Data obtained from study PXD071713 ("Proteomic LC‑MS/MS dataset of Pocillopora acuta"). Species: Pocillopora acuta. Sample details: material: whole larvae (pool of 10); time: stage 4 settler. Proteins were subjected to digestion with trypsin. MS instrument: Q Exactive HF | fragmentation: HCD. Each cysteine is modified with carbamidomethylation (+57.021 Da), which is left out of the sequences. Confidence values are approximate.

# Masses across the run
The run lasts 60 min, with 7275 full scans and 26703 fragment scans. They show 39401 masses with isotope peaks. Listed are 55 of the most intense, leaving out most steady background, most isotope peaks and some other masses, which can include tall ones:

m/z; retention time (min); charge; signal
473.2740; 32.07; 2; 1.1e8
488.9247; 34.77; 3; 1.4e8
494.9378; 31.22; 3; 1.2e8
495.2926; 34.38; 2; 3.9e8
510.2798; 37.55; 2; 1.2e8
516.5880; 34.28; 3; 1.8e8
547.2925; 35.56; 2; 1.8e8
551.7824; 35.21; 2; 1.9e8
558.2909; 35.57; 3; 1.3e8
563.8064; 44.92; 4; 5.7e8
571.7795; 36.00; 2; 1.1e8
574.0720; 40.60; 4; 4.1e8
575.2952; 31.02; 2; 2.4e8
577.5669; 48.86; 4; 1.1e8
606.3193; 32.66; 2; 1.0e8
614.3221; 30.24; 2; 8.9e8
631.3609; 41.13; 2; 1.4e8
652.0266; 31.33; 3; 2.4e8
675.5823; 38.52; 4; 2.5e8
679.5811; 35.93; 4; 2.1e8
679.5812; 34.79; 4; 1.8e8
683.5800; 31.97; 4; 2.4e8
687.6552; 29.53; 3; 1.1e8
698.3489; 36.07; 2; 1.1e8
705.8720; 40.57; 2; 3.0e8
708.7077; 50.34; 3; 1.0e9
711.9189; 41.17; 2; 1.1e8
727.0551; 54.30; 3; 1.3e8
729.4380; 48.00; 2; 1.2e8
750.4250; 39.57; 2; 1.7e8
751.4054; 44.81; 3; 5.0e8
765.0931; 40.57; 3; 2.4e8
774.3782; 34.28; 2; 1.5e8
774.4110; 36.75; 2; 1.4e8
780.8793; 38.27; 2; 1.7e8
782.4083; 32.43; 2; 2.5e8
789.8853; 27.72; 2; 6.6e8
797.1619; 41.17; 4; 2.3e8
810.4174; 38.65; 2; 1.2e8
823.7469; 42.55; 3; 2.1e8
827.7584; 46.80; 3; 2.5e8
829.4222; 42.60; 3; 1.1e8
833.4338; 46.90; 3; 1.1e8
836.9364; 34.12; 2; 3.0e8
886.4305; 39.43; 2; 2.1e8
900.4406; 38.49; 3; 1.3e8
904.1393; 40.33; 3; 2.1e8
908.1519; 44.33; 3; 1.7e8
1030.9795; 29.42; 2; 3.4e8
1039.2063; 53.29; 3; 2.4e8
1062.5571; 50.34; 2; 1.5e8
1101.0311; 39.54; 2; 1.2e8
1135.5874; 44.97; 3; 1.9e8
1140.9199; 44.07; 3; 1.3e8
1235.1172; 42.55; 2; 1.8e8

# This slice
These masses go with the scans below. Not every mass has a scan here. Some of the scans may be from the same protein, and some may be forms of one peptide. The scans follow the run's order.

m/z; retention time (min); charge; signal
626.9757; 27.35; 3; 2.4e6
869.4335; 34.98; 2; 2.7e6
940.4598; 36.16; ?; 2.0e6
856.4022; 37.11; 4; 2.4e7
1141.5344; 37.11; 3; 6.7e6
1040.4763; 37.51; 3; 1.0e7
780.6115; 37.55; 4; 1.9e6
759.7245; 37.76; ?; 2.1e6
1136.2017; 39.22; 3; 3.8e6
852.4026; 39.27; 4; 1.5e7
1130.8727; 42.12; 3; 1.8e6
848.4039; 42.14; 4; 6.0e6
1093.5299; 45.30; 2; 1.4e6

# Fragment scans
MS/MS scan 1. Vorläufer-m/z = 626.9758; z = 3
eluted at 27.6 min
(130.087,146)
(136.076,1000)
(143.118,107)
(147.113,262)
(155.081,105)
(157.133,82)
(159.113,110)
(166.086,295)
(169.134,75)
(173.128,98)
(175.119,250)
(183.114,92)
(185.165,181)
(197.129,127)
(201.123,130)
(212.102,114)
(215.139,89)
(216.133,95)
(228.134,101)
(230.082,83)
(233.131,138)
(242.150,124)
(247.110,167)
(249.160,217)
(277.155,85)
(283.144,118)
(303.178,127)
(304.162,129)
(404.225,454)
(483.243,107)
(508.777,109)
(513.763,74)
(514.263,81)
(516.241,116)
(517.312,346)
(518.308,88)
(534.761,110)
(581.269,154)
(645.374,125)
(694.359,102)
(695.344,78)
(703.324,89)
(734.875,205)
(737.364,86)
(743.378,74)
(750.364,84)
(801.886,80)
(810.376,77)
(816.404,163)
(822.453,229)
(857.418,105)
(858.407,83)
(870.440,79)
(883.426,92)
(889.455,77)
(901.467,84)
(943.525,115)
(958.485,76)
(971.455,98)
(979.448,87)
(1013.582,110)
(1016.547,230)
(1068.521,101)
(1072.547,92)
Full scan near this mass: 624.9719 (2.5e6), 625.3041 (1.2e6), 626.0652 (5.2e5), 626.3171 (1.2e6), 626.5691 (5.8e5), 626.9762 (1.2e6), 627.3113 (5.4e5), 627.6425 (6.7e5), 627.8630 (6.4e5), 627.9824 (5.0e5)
Suggested sequence: IYEDNLDPAVKDEVMK
Probability: 85%
From: Metalloendopeptidase (PMEA_00025686, A0AAU9VX02, Pocillopora meandrina)
Fragment matches: y1-NH3 130.087; immonium Y 136.076; y1 147.113; a2 249.160; b2 277.155; y9^2 508.777; y13^2 737.364; y14^2 801.886; y15^2 883.426; y9 1016.547

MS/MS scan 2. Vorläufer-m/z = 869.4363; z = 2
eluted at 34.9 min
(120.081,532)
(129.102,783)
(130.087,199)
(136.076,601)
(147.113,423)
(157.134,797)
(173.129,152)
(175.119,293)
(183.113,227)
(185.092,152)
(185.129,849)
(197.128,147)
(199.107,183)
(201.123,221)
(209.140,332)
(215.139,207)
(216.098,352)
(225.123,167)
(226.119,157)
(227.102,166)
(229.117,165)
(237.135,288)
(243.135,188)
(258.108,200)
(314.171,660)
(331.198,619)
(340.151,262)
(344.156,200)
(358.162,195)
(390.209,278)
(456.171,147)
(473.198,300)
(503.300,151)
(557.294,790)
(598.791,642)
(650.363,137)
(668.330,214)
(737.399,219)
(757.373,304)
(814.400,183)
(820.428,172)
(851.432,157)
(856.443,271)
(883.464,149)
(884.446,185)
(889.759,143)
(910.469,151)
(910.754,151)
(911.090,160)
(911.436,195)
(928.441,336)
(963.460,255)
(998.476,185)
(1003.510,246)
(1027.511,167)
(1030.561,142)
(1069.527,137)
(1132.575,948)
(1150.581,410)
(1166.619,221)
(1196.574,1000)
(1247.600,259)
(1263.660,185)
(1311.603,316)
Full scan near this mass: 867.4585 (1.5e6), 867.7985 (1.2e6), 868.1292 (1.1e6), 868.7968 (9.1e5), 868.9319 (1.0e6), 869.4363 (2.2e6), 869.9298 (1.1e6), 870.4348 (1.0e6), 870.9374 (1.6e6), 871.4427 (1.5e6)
Suggested sequence: AIELDPTNM(ox)SFLTNR
Probability: 90%
From: Stress-induced-phosphoprotein 1 (PMEA_00022670, A0AAU9XH26, Pocillopora meandrina)
Fragment matches: immonium F 120.081; a2 157.134; y1 175.119; b2 185.129; b3 314.171; ELD-H2O internal 340.151; ELD internal 358.162; y3 390.209; y4 503.300; y10^2 598.791; y5 650.363; y6 737.399; y7-CH4SO 820.428; y8 998.476; y10-CH4SO 1132.575; y10 1196.574; y11-CH4SO 1247.600; y11 1311.603

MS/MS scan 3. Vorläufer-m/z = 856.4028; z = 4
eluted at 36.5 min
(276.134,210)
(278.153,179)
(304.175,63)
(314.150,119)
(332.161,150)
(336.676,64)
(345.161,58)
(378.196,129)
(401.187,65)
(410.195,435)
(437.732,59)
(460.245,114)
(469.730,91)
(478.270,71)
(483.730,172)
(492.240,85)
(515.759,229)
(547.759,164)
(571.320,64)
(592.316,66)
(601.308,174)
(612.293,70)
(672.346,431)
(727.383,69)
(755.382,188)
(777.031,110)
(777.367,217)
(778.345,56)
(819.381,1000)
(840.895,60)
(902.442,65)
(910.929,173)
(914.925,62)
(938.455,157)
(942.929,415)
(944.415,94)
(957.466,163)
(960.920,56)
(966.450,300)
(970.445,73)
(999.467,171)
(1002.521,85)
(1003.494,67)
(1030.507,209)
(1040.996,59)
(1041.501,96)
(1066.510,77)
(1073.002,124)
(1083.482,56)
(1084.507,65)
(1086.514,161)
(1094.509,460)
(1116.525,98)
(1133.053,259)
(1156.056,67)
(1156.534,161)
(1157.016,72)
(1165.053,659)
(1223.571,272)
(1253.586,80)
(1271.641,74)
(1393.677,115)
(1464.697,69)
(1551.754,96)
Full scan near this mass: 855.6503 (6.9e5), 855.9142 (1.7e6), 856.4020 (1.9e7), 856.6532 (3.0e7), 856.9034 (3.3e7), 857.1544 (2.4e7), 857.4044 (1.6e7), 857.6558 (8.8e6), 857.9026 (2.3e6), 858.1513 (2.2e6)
Suggested sequence: FRAPEAM(ox)FQPSFLGM(ox)ESAGIHETTYNSIMK
Probability: 99%
From: Actin, cytoplasmic (pdam_00019851, A0A3M6TK64, Pocillopora damicornis)
Fragment matches: FQ internal 276.134; y2 278.153; b2 304.175; PSF-H2O internal 314.150; PSF internal 332.161; b6^2 336.676; y6^2 378.196; b7-H2O^2 401.187; b7^2 410.195; y4 478.270; b8^2 483.730; b9^2 547.759; y5 592.316; b5 601.308; y10^2 612.293; b6 672.346; y6 755.382; y21^3 777.031; y21^3 13C 777.367; b7 819.381; y15^2 840.895; y17-CH4SO^2 910.929; a8 938.455; y17^2 942.929; y8 957.466; b8 966.450; y18^2 999.467; b9-CH4SO 1030.507; a9 1066.510; y19^2 1073.002; y9 1086.514; b9 1094.509; y20^2 1116.525; y21-CH4SO^2 1133.053; y21-H2O^2 1156.056; y21-NH3^2 1156.534; y21^2 1165.053; y10 1223.571; y12 1393.677; y13 1464.697; y14 1551.754

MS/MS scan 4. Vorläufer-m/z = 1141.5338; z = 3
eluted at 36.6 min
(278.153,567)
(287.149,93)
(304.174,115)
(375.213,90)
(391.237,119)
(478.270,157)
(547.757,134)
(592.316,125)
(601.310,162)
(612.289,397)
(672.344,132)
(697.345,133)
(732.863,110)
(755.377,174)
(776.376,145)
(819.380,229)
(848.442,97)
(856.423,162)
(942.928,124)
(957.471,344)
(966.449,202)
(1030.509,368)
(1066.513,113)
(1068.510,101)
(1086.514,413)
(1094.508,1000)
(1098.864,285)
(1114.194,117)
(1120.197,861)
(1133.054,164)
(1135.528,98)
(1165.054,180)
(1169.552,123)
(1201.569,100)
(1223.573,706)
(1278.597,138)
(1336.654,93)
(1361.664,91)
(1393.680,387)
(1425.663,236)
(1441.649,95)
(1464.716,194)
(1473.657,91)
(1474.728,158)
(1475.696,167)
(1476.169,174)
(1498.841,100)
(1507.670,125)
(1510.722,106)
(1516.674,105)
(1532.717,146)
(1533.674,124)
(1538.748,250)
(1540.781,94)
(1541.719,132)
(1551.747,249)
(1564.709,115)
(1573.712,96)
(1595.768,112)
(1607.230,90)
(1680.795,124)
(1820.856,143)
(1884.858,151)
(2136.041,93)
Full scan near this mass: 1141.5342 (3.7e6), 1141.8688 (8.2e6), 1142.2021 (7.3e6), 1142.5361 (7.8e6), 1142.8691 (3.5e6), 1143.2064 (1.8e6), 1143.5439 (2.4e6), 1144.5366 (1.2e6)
Same neutral mass as scan 3, in a different charge state and at about the same time. Recurring here: scan 3's y9, y10, y10^2, y12, y13, y14, y17^2 and y21^2.
Suggested sequence: FRAPEAM(ox)FQPSFLGM(ox)ESAGIHETTYNSIMK
Probability: 99%
From: Actin, cytoplasmic (pdam_00019851, A0A3M6TK64, Pocillopora damicornis)
Fragment matches: y2 278.153; b2-NH3 287.149; b2 304.174; b3 375.213; y3 391.237; y4 478.270; b9^2 547.757; y5 592.316; b5 601.310; y10^2 612.289; b6 672.344; y12^2 697.345; y13^2 732.863; y6 755.377; y14^2 776.376; b7 819.380; y7 856.423; y17^2 942.928; y8 957.471; b8 966.449; b9-CH4SO 1030.509; a9 1066.513; y9-H2O 1068.510; y9 1086.514; b9 1094.508; precursor-CH4SO^3 1120.197; y21-CH4SO^2 1133.054; precursor-H2O^3 1135.528; y21^2 1165.054; y10 1223.573; b11 1278.597; y11 1336.654; b12-CH4SO 1361.664; y12 1393.680; b12 1425.663; y13 1464.716; y26^2 1476.169; b27-H2O^2 1507.670; b27^2 1516.674; b13 1538.748; y14 1551.747; b28-NH3^2 1564.709; b14 1595.768; y15 1680.795; y17-CH4SO 1820.856; y17 1884.858

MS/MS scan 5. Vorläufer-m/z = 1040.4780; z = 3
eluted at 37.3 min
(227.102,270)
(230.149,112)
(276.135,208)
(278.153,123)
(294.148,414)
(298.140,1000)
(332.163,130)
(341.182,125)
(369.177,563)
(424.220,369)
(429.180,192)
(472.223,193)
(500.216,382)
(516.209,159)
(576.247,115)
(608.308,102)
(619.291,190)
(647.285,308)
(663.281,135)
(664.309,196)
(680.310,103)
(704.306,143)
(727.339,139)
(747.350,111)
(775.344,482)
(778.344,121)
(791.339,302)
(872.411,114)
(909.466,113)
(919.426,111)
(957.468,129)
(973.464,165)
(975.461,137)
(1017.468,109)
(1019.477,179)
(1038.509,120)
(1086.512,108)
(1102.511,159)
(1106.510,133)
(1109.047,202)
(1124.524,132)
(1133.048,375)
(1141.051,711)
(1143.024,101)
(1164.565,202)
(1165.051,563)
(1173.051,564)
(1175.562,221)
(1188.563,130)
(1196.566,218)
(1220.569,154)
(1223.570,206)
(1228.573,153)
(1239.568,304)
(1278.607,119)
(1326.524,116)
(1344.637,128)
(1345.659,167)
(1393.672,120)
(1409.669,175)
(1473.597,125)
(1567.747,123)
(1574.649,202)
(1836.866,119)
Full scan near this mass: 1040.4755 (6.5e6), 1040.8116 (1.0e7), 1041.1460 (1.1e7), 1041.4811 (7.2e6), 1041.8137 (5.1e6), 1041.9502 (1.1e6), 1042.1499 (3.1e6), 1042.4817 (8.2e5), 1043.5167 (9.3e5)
Suggested sequence: APEAMFQPSFLGM(ox)ESAGIHETTYNSIM(ox)K
Probability: 95%
From: Actin, cytoplasmic (pdam_00019851, A0A3M6TK64, Pocillopora damicornis)
Fragment matches: y2-CH4SO 230.149; y2 294.148; b3 298.140; PSF internal 332.163; a4 341.182; b4 369.177; PEAM internal 429.180; a5 472.223; b5 500.216; PEAMF internal 576.247; y5 608.308; a6 619.291; b6 647.285; PEAMFQ internal 704.306; a7 747.350; b7 775.344; y8-CH4SO 909.466; y8 973.464; y9-CH4SO 1038.509; y9 1102.511; b10 1106.510; y21-CH4SO^2 1141.051; y21^2 1173.051; y10-CH4SO 1175.562; y22-NH3^2 1228.573; y10 1239.568; y12 1409.669; y14 1567.747

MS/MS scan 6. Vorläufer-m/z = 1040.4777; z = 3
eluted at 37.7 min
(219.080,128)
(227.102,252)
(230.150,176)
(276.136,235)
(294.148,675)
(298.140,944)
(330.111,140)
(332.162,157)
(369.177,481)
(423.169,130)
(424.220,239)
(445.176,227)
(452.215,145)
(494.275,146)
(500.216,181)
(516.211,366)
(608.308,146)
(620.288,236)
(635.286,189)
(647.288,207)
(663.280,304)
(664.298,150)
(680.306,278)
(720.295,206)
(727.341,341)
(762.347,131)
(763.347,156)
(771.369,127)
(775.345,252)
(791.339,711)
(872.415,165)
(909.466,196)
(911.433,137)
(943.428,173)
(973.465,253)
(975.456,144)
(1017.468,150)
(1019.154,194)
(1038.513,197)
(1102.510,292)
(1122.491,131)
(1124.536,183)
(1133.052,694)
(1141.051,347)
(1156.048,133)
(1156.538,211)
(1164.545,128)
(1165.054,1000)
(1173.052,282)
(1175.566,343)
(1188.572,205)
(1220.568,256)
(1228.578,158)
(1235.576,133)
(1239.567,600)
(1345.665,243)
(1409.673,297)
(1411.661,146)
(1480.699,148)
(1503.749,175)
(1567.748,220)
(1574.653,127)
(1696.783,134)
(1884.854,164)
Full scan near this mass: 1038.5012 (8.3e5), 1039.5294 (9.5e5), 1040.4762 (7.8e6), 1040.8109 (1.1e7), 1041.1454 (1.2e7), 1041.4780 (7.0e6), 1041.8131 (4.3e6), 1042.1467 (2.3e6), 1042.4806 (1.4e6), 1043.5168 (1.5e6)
The same precursor as scan 5 and at about the same time. A modification may sit on another residue here, which would move the fragments between the two sites. Recurring here: scan 5's b4, y2, y5, y8, y9, y10, y12 and y14.
Suggested sequence: APEAM(ox)FQPSFLGMESAGIHETTYNSIM(ox)K
Probability: 99%
From: Actin, cytoplasmic (pdam_00019851, A0A3M6TK64, Pocillopora damicornis)
Fragment matches: AM(ox) internal 219.080; PE internal 227.102; y2-CH4SO 230.150; y2-H2O 276.136; y2 294.148; b3 298.140; PSF internal 332.162; b4 369.177; M(ox)FQ internal 423.169; PEAM(ox) internal 445.176; b5-CH4SO 452.215; b5 516.211; y5 608.308; y10^2 620.288; a6 635.286; b6 663.280; b7-CH4SO 727.341; a7 763.347; y6 771.369; b7 791.339; y7 872.415; y8-CH4SO 909.466; y8 973.465; y9-CH4SO 1038.513; y9 1102.510; b10 1122.491; y21-CH4SO^2 1133.052; y21-H2O^2 1156.048; y21-NH3^2 1156.538; y21^2 1165.054; y10-CH4SO 1175.566; y22-NH3^2 1220.568; b11 1235.576; y10 1239.567; y12-CH4SO 1345.665; y12 1409.673; y13 1480.699; y14-CH4SO 1503.749; y14 1567.748; y15 1696.783; y17 1884.854

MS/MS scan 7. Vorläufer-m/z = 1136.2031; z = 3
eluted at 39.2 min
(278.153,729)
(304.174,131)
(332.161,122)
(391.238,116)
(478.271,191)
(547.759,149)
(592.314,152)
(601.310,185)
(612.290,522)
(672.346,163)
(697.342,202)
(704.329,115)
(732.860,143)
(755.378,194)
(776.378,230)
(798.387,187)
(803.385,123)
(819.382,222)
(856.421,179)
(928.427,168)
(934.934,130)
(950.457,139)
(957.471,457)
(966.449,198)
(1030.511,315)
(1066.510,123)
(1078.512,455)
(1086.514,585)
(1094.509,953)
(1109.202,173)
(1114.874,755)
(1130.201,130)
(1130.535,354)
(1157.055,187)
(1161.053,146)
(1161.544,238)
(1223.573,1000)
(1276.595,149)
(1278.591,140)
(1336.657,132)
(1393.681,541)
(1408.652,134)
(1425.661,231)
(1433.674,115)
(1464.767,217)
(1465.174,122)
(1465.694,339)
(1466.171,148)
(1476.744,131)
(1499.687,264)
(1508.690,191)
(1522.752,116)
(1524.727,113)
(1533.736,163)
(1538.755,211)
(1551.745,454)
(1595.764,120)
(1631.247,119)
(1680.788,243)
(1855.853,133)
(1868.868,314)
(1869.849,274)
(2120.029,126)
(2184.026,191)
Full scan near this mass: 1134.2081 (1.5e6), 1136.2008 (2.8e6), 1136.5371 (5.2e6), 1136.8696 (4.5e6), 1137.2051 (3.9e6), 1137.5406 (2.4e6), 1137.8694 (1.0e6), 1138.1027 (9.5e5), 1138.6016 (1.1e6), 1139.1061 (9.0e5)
Compared with scan 4, this peptide measures about 15.99 Da lighter. The peaks in common include that scan's y10^2, y11, y12, y12^2, y13^2, y14, y14^2 and y15. Moved by the same mass, divided by the ion's charge: that scan's b27^2 to 1508.690, y17 to 1868.868, y17^2 to 934.934, y21^2 to 1157.055.
Suggested sequence: FRAPEAM(ox)FQPSFLGMESAGIHETTYNSIMK
Probability: 99%
From: Actin, cytoplasmic (pdam_00019851, A0A3M6TK64, Pocillopora damicornis)
Fragment matches: y2 278.153; b2 304.174; PSF internal 332.161; y3 391.238; y4 478.271; b9^2 547.759; y5 592.314; b5 601.310; y10^2 612.290; b6 672.346; y12^2 697.342; b12-H2O^2 704.329; y13^2 732.860; y6 755.378; y14^2 776.378; b14^2 798.387; b7 819.382; y7 856.421; b16^2 928.427; y17^2 934.934; y8 957.471; b8 966.449; b9-CH4SO 1030.511; a9 1066.510; y9 1086.514; b9 1094.509; precursor-CH4SO^3 1114.874; precursor-H2O^3 1130.201; precursor-NH3^3 1130.535; y21^2 1157.055; b21^2 1161.053; y10 1223.573; b11 1278.591; y11 1336.657; y12 1393.681; b12 1425.661; b26^2 1465.174; b27-H2O^2 1499.687; b27^2 1508.690; y14-H2O 1533.736; b13 1538.755; y14 1551.745; b14 1595.764; y15 1680.788; b16 1855.853; y17 1868.868; b20-CH4SO 2120.029; b20 2184.026

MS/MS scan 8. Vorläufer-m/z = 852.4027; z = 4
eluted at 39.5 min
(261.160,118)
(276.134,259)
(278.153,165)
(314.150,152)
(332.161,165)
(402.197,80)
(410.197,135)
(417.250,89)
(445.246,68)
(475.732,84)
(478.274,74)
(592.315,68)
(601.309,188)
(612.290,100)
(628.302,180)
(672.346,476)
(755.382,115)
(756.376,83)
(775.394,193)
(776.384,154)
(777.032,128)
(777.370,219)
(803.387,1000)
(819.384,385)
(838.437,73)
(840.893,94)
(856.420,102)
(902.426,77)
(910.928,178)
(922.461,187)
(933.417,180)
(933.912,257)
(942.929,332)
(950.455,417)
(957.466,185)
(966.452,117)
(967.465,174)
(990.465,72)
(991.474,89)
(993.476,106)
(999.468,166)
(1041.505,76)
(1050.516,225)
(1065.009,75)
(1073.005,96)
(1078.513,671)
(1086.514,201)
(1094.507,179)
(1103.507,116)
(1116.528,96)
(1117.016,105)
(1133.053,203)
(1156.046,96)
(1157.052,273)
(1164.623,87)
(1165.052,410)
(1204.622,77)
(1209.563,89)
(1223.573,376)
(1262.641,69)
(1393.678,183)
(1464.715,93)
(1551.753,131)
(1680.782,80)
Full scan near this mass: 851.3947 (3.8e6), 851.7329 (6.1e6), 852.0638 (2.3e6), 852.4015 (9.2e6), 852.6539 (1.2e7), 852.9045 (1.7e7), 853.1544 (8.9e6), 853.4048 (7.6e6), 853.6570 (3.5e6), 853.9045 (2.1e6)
The same neutral mass as scan 7, at another charge and at about the same time. A modification may sit on another residue here, which would move the fragments between the two sites. Recurring here: scan 7's y8, y9, y10, y10^2, y12, y14, y14^2 and y15.
Suggested sequence: FRAPEAMFQPSFLGM(ox)ESAGIHETTYNSIMK
Probability: 99%
From: Actin, cytoplasmic (pdam_00019851, A0A3M6TK64, Pocillopora damicornis)
Fragment matches: FL internal 261.160; FQ internal 276.134; y2 278.153; PSF-H2O internal 314.150; PSF internal 332.161; b7^2 402.197; PSFL internal 445.246; b8^2 475.732; y4 478.274; y5 592.315; b5 601.309; y10^2 612.290; b6 672.346; y6 755.382; a7 775.394; y14^2 776.384; y21^3 777.032; y21^3 13C 777.370; b7 803.387; y15^2 840.893; y7 856.420; y17-CH4SO^2 910.928; a8 922.461; y17-H2O^2 933.912; y17^2 942.929; b8 950.455; y8 957.466; y18-CH4SO^2 967.465; y18-H2O^2 990.465; y18^2 999.468; a9 1050.516; y19^2 1073.005; b9 1078.513; y9 1086.514; y20^2 1116.528; y21-CH4SO^2 1133.053; y21-H2O^2 1156.046; y21^2 1165.052; y10 1223.573; y12 1393.678; y13 1464.715; y14 1551.753; y15 1680.782

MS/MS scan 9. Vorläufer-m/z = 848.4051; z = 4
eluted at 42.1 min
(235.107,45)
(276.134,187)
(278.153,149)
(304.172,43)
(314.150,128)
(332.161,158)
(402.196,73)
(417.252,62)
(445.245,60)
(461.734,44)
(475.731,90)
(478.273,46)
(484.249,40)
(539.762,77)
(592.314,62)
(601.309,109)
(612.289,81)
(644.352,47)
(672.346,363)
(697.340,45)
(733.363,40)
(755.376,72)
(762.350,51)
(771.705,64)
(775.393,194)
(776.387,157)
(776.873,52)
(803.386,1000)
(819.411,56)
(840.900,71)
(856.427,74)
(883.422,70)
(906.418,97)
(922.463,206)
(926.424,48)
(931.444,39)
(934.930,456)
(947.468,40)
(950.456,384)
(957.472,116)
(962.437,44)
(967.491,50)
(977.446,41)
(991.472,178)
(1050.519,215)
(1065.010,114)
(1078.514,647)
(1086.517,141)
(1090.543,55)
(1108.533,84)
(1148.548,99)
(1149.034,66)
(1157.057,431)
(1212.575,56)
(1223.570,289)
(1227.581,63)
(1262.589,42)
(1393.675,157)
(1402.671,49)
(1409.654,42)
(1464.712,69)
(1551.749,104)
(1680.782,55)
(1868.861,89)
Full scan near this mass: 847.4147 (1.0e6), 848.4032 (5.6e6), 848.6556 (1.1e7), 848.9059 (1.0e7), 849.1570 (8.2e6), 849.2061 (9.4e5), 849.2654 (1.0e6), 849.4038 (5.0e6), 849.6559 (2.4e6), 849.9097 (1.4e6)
Relative to scan 8, this peptide measures about 15.99 Da lighter. Recurring here: that scan's y10, y10^2, y12, y13, y14, y14^2, y15 and y15^2. Moved by the same mass, divided by the ion's charge: that scan's y17^2 to 934.930, y18^2 to 991.472, y19^2 to 1065.010, y20^2 to 1108.533, y21^2 to 1157.057.
Suggested sequence: FRAPEAMFQPSFLGMESAGIHETTYNSIMK
Probability: 99%
From: Actin, cytoplasmic (pdam_00019851, A0A3M6TK64, Pocillopora damicornis)
Fragment matches: SF internal 235.107; FQ internal 276.134; y2 278.153; b2 304.172; PSF-H2O internal 314.150; PSF internal 332.161; b7^2 402.196; PSFL internal 445.245; b8^2 475.731; y4 478.273; b9^2 539.762; y5 592.314; b5 601.309; y10^2 612.289; a6 644.352; b6 672.346; y12^2 697.340; y6 755.376; y21^3 771.705; a7 775.393; y14^2 776.387; b7 803.386; y15^2 840.900; y7 856.427; y16^2 906.418; a8 922.463; y17-NH3^2 926.424; y17^2 934.930; b8 950.456; y8 957.472; y18^2 991.472; a9 1050.519; y19^2 1065.010; b9 1078.514; y9 1086.517; y20^2 1108.533; y21-NH3^2 1148.548; y21^2 1157.057; y22-NH3^2 1212.575; y10 1223.570; b11 1262.589; y12 1393.675; b12 1409.654; y13 1464.712; y14 1551.749; y15 1680.782; y17 1868.861

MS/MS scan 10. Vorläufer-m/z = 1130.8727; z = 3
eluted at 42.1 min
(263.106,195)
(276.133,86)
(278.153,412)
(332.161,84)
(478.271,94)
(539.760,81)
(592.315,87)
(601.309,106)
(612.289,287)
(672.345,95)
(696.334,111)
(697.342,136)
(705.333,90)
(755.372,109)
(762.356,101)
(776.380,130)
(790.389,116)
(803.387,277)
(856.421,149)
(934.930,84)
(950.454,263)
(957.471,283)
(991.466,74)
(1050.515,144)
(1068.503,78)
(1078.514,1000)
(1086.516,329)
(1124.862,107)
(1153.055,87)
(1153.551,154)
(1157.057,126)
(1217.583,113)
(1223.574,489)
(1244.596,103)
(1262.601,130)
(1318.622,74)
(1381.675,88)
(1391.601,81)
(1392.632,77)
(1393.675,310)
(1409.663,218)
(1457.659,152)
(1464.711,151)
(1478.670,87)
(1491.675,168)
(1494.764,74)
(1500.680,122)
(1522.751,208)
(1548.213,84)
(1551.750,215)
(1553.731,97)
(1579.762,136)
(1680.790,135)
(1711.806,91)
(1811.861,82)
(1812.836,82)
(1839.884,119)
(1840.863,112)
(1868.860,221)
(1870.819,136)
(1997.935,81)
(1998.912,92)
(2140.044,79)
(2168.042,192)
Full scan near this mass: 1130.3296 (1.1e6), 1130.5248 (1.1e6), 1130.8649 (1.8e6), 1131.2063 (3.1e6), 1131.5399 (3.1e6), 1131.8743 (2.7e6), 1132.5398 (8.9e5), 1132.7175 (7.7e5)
Same neutral mass as scan 9, at another charge and at about the same time. Recurring here: that scan's y13, y14, y14^2, y15, y17, y17^2, y18^2 and y21^2.
Suggested sequence: FRAPEAMFQPSFLGMESAGIHETTYNSIMK
Probability: 99%
From: Actin, cytoplasmic (pdam_00019851, A0A3M6TK64, Pocillopora damicornis)
Fragment matches: FQ internal 276.133; y2 278.153; PSF internal 332.161; y4 478.271; b9^2 539.760; y5 592.315; b5 601.309; y10^2 612.289; b6 672.345; b12-H2O^2 696.334; y12^2 697.342; b12^2 705.333; y6 755.372; y14^2 776.380; b14^2 790.389; b7 803.387; y7 856.421; y17^2 934.930; b8 950.454; y8 957.471; y18^2 991.466; a9 1050.515; y9-H2O 1068.503; b9 1078.514; y9 1086.516; precursor-H2O^3 1124.862; b21^2 1153.055; b21^2 13C 1153.551; y21^2 1157.057; b22^2 1217.583; y10 1223.574; b11-H2O 1244.596; b11 1262.601; b24^2 1318.622; a12 1381.675; b12-NH3 1392.632; y12 1393.675; b12 1409.663; y13 1464.711; b27-H2O^2 1491.675; a13 1494.764; b27^2 1500.680; b13 1522.751; b28-H2O^2 1548.213; y14 1551.750; b14 1579.762; y15 1680.790; a16 1811.861; b16 1839.884; y17 1868.860; b18 1997.935; a20 2140.044; b20 2168.042

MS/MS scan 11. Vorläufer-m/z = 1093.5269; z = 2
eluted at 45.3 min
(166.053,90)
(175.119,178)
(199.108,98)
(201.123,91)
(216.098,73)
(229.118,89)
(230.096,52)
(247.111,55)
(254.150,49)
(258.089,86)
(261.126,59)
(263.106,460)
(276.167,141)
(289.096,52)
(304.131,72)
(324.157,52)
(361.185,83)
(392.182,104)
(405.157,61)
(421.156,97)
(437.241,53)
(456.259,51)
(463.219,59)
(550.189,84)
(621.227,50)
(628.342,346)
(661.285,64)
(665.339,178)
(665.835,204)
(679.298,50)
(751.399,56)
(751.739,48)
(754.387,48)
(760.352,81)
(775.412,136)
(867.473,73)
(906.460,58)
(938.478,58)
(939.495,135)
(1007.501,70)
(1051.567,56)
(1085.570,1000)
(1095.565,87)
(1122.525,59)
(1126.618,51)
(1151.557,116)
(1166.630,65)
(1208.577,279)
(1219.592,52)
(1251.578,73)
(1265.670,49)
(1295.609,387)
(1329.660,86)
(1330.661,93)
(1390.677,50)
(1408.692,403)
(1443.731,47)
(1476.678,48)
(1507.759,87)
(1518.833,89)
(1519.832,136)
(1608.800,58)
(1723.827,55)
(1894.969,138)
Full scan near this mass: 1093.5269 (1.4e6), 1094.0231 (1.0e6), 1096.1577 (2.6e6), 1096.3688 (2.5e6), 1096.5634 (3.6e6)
Suggested sequence: DLYAN(deam)TVLSGGSTMFPGIADR
Probability: 98%
From: Actin, cytoplasmic (pdam_00019851, A0A3M6TK64, Pocillopora damicornis)
Fragment matches: y1 175.119; a2 201.123; b2 229.118; y3 361.185; b3 392.182; y4-H2O 456.259; b4 463.219; y6 628.342; b6-H2O 661.285; b6 679.298; y15^2 754.387; b7-H2O 760.352; y7 775.412; y8 906.460; y9 1007.501; y11 1151.557; y12 1208.577; y13 1295.609; y14-H2O 1390.677; y14 1408.692; y15 1507.759; y16 1608.800; y17 1723.827

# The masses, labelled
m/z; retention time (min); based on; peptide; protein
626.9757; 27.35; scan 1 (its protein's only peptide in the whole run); IYEDNLDPAVKDEVMK; Metalloendopeptidase (A0AAU9VX02) (rests on one peptide)
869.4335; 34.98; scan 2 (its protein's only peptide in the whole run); AIELDPTNM(ox)SFLTNR; Stress-induced-phosphoprotein 1 (A0AAU9XH26) (rests on one peptide)
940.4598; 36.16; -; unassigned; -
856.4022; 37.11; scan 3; FRAPEAM(ox)FQPSFLGM(ox)ESAGIHETTYNSIMK; Actin, cytoplasmic (A0A3M6TK64)
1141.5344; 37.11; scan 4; FRAPEAM(ox)FQPSFLGM(ox)ESAGIHETTYNSIMK; Actin, cytoplasmic (A0A3M6TK64)
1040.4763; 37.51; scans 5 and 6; APEAM(ox)FQPSFLGMESAGIHETTYNSIM(ox)K; Actin, cytoplasmic (A0A3M6TK64)
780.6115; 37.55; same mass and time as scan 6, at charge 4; APEAM(ox)FQPSFLGMESAGIHETTYNSIM(ox)K; Actin, cytoplasmic (A0A3M6TK64)
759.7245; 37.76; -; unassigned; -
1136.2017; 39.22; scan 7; FRAPEAM(ox)FQPSFLGMESAGIHETTYNSIMK; Actin, cytoplasmic (A0A3M6TK64)
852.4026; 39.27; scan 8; FRAPEAMFQPSFLGM(ox)ESAGIHETTYNSIMK; Actin, cytoplasmic (A0A3M6TK64)
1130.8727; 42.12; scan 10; FRAPEAMFQPSFLGMESAGIHETTYNSIMK; Actin, cytoplasmic (A0A3M6TK64)
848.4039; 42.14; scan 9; FRAPEAMFQPSFLGMESAGIHETTYNSIMK; Actin, cytoplasmic (A0A3M6TK64)
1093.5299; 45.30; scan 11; DLYAN(deam)TVLSGGSTMFPGIADR; Actin, cytoplasmic (A0A3M6TK64)

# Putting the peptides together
- Scans 3, 4, 5, 6, 7, 8, 9, 10 and 11: 3 peptides of Actin, cytoplasmic (pdam_00019851, A0A3M6TK64, Pocillopora damicornis). These scans cover residues 256-285 and 293-313 of its 376 residues.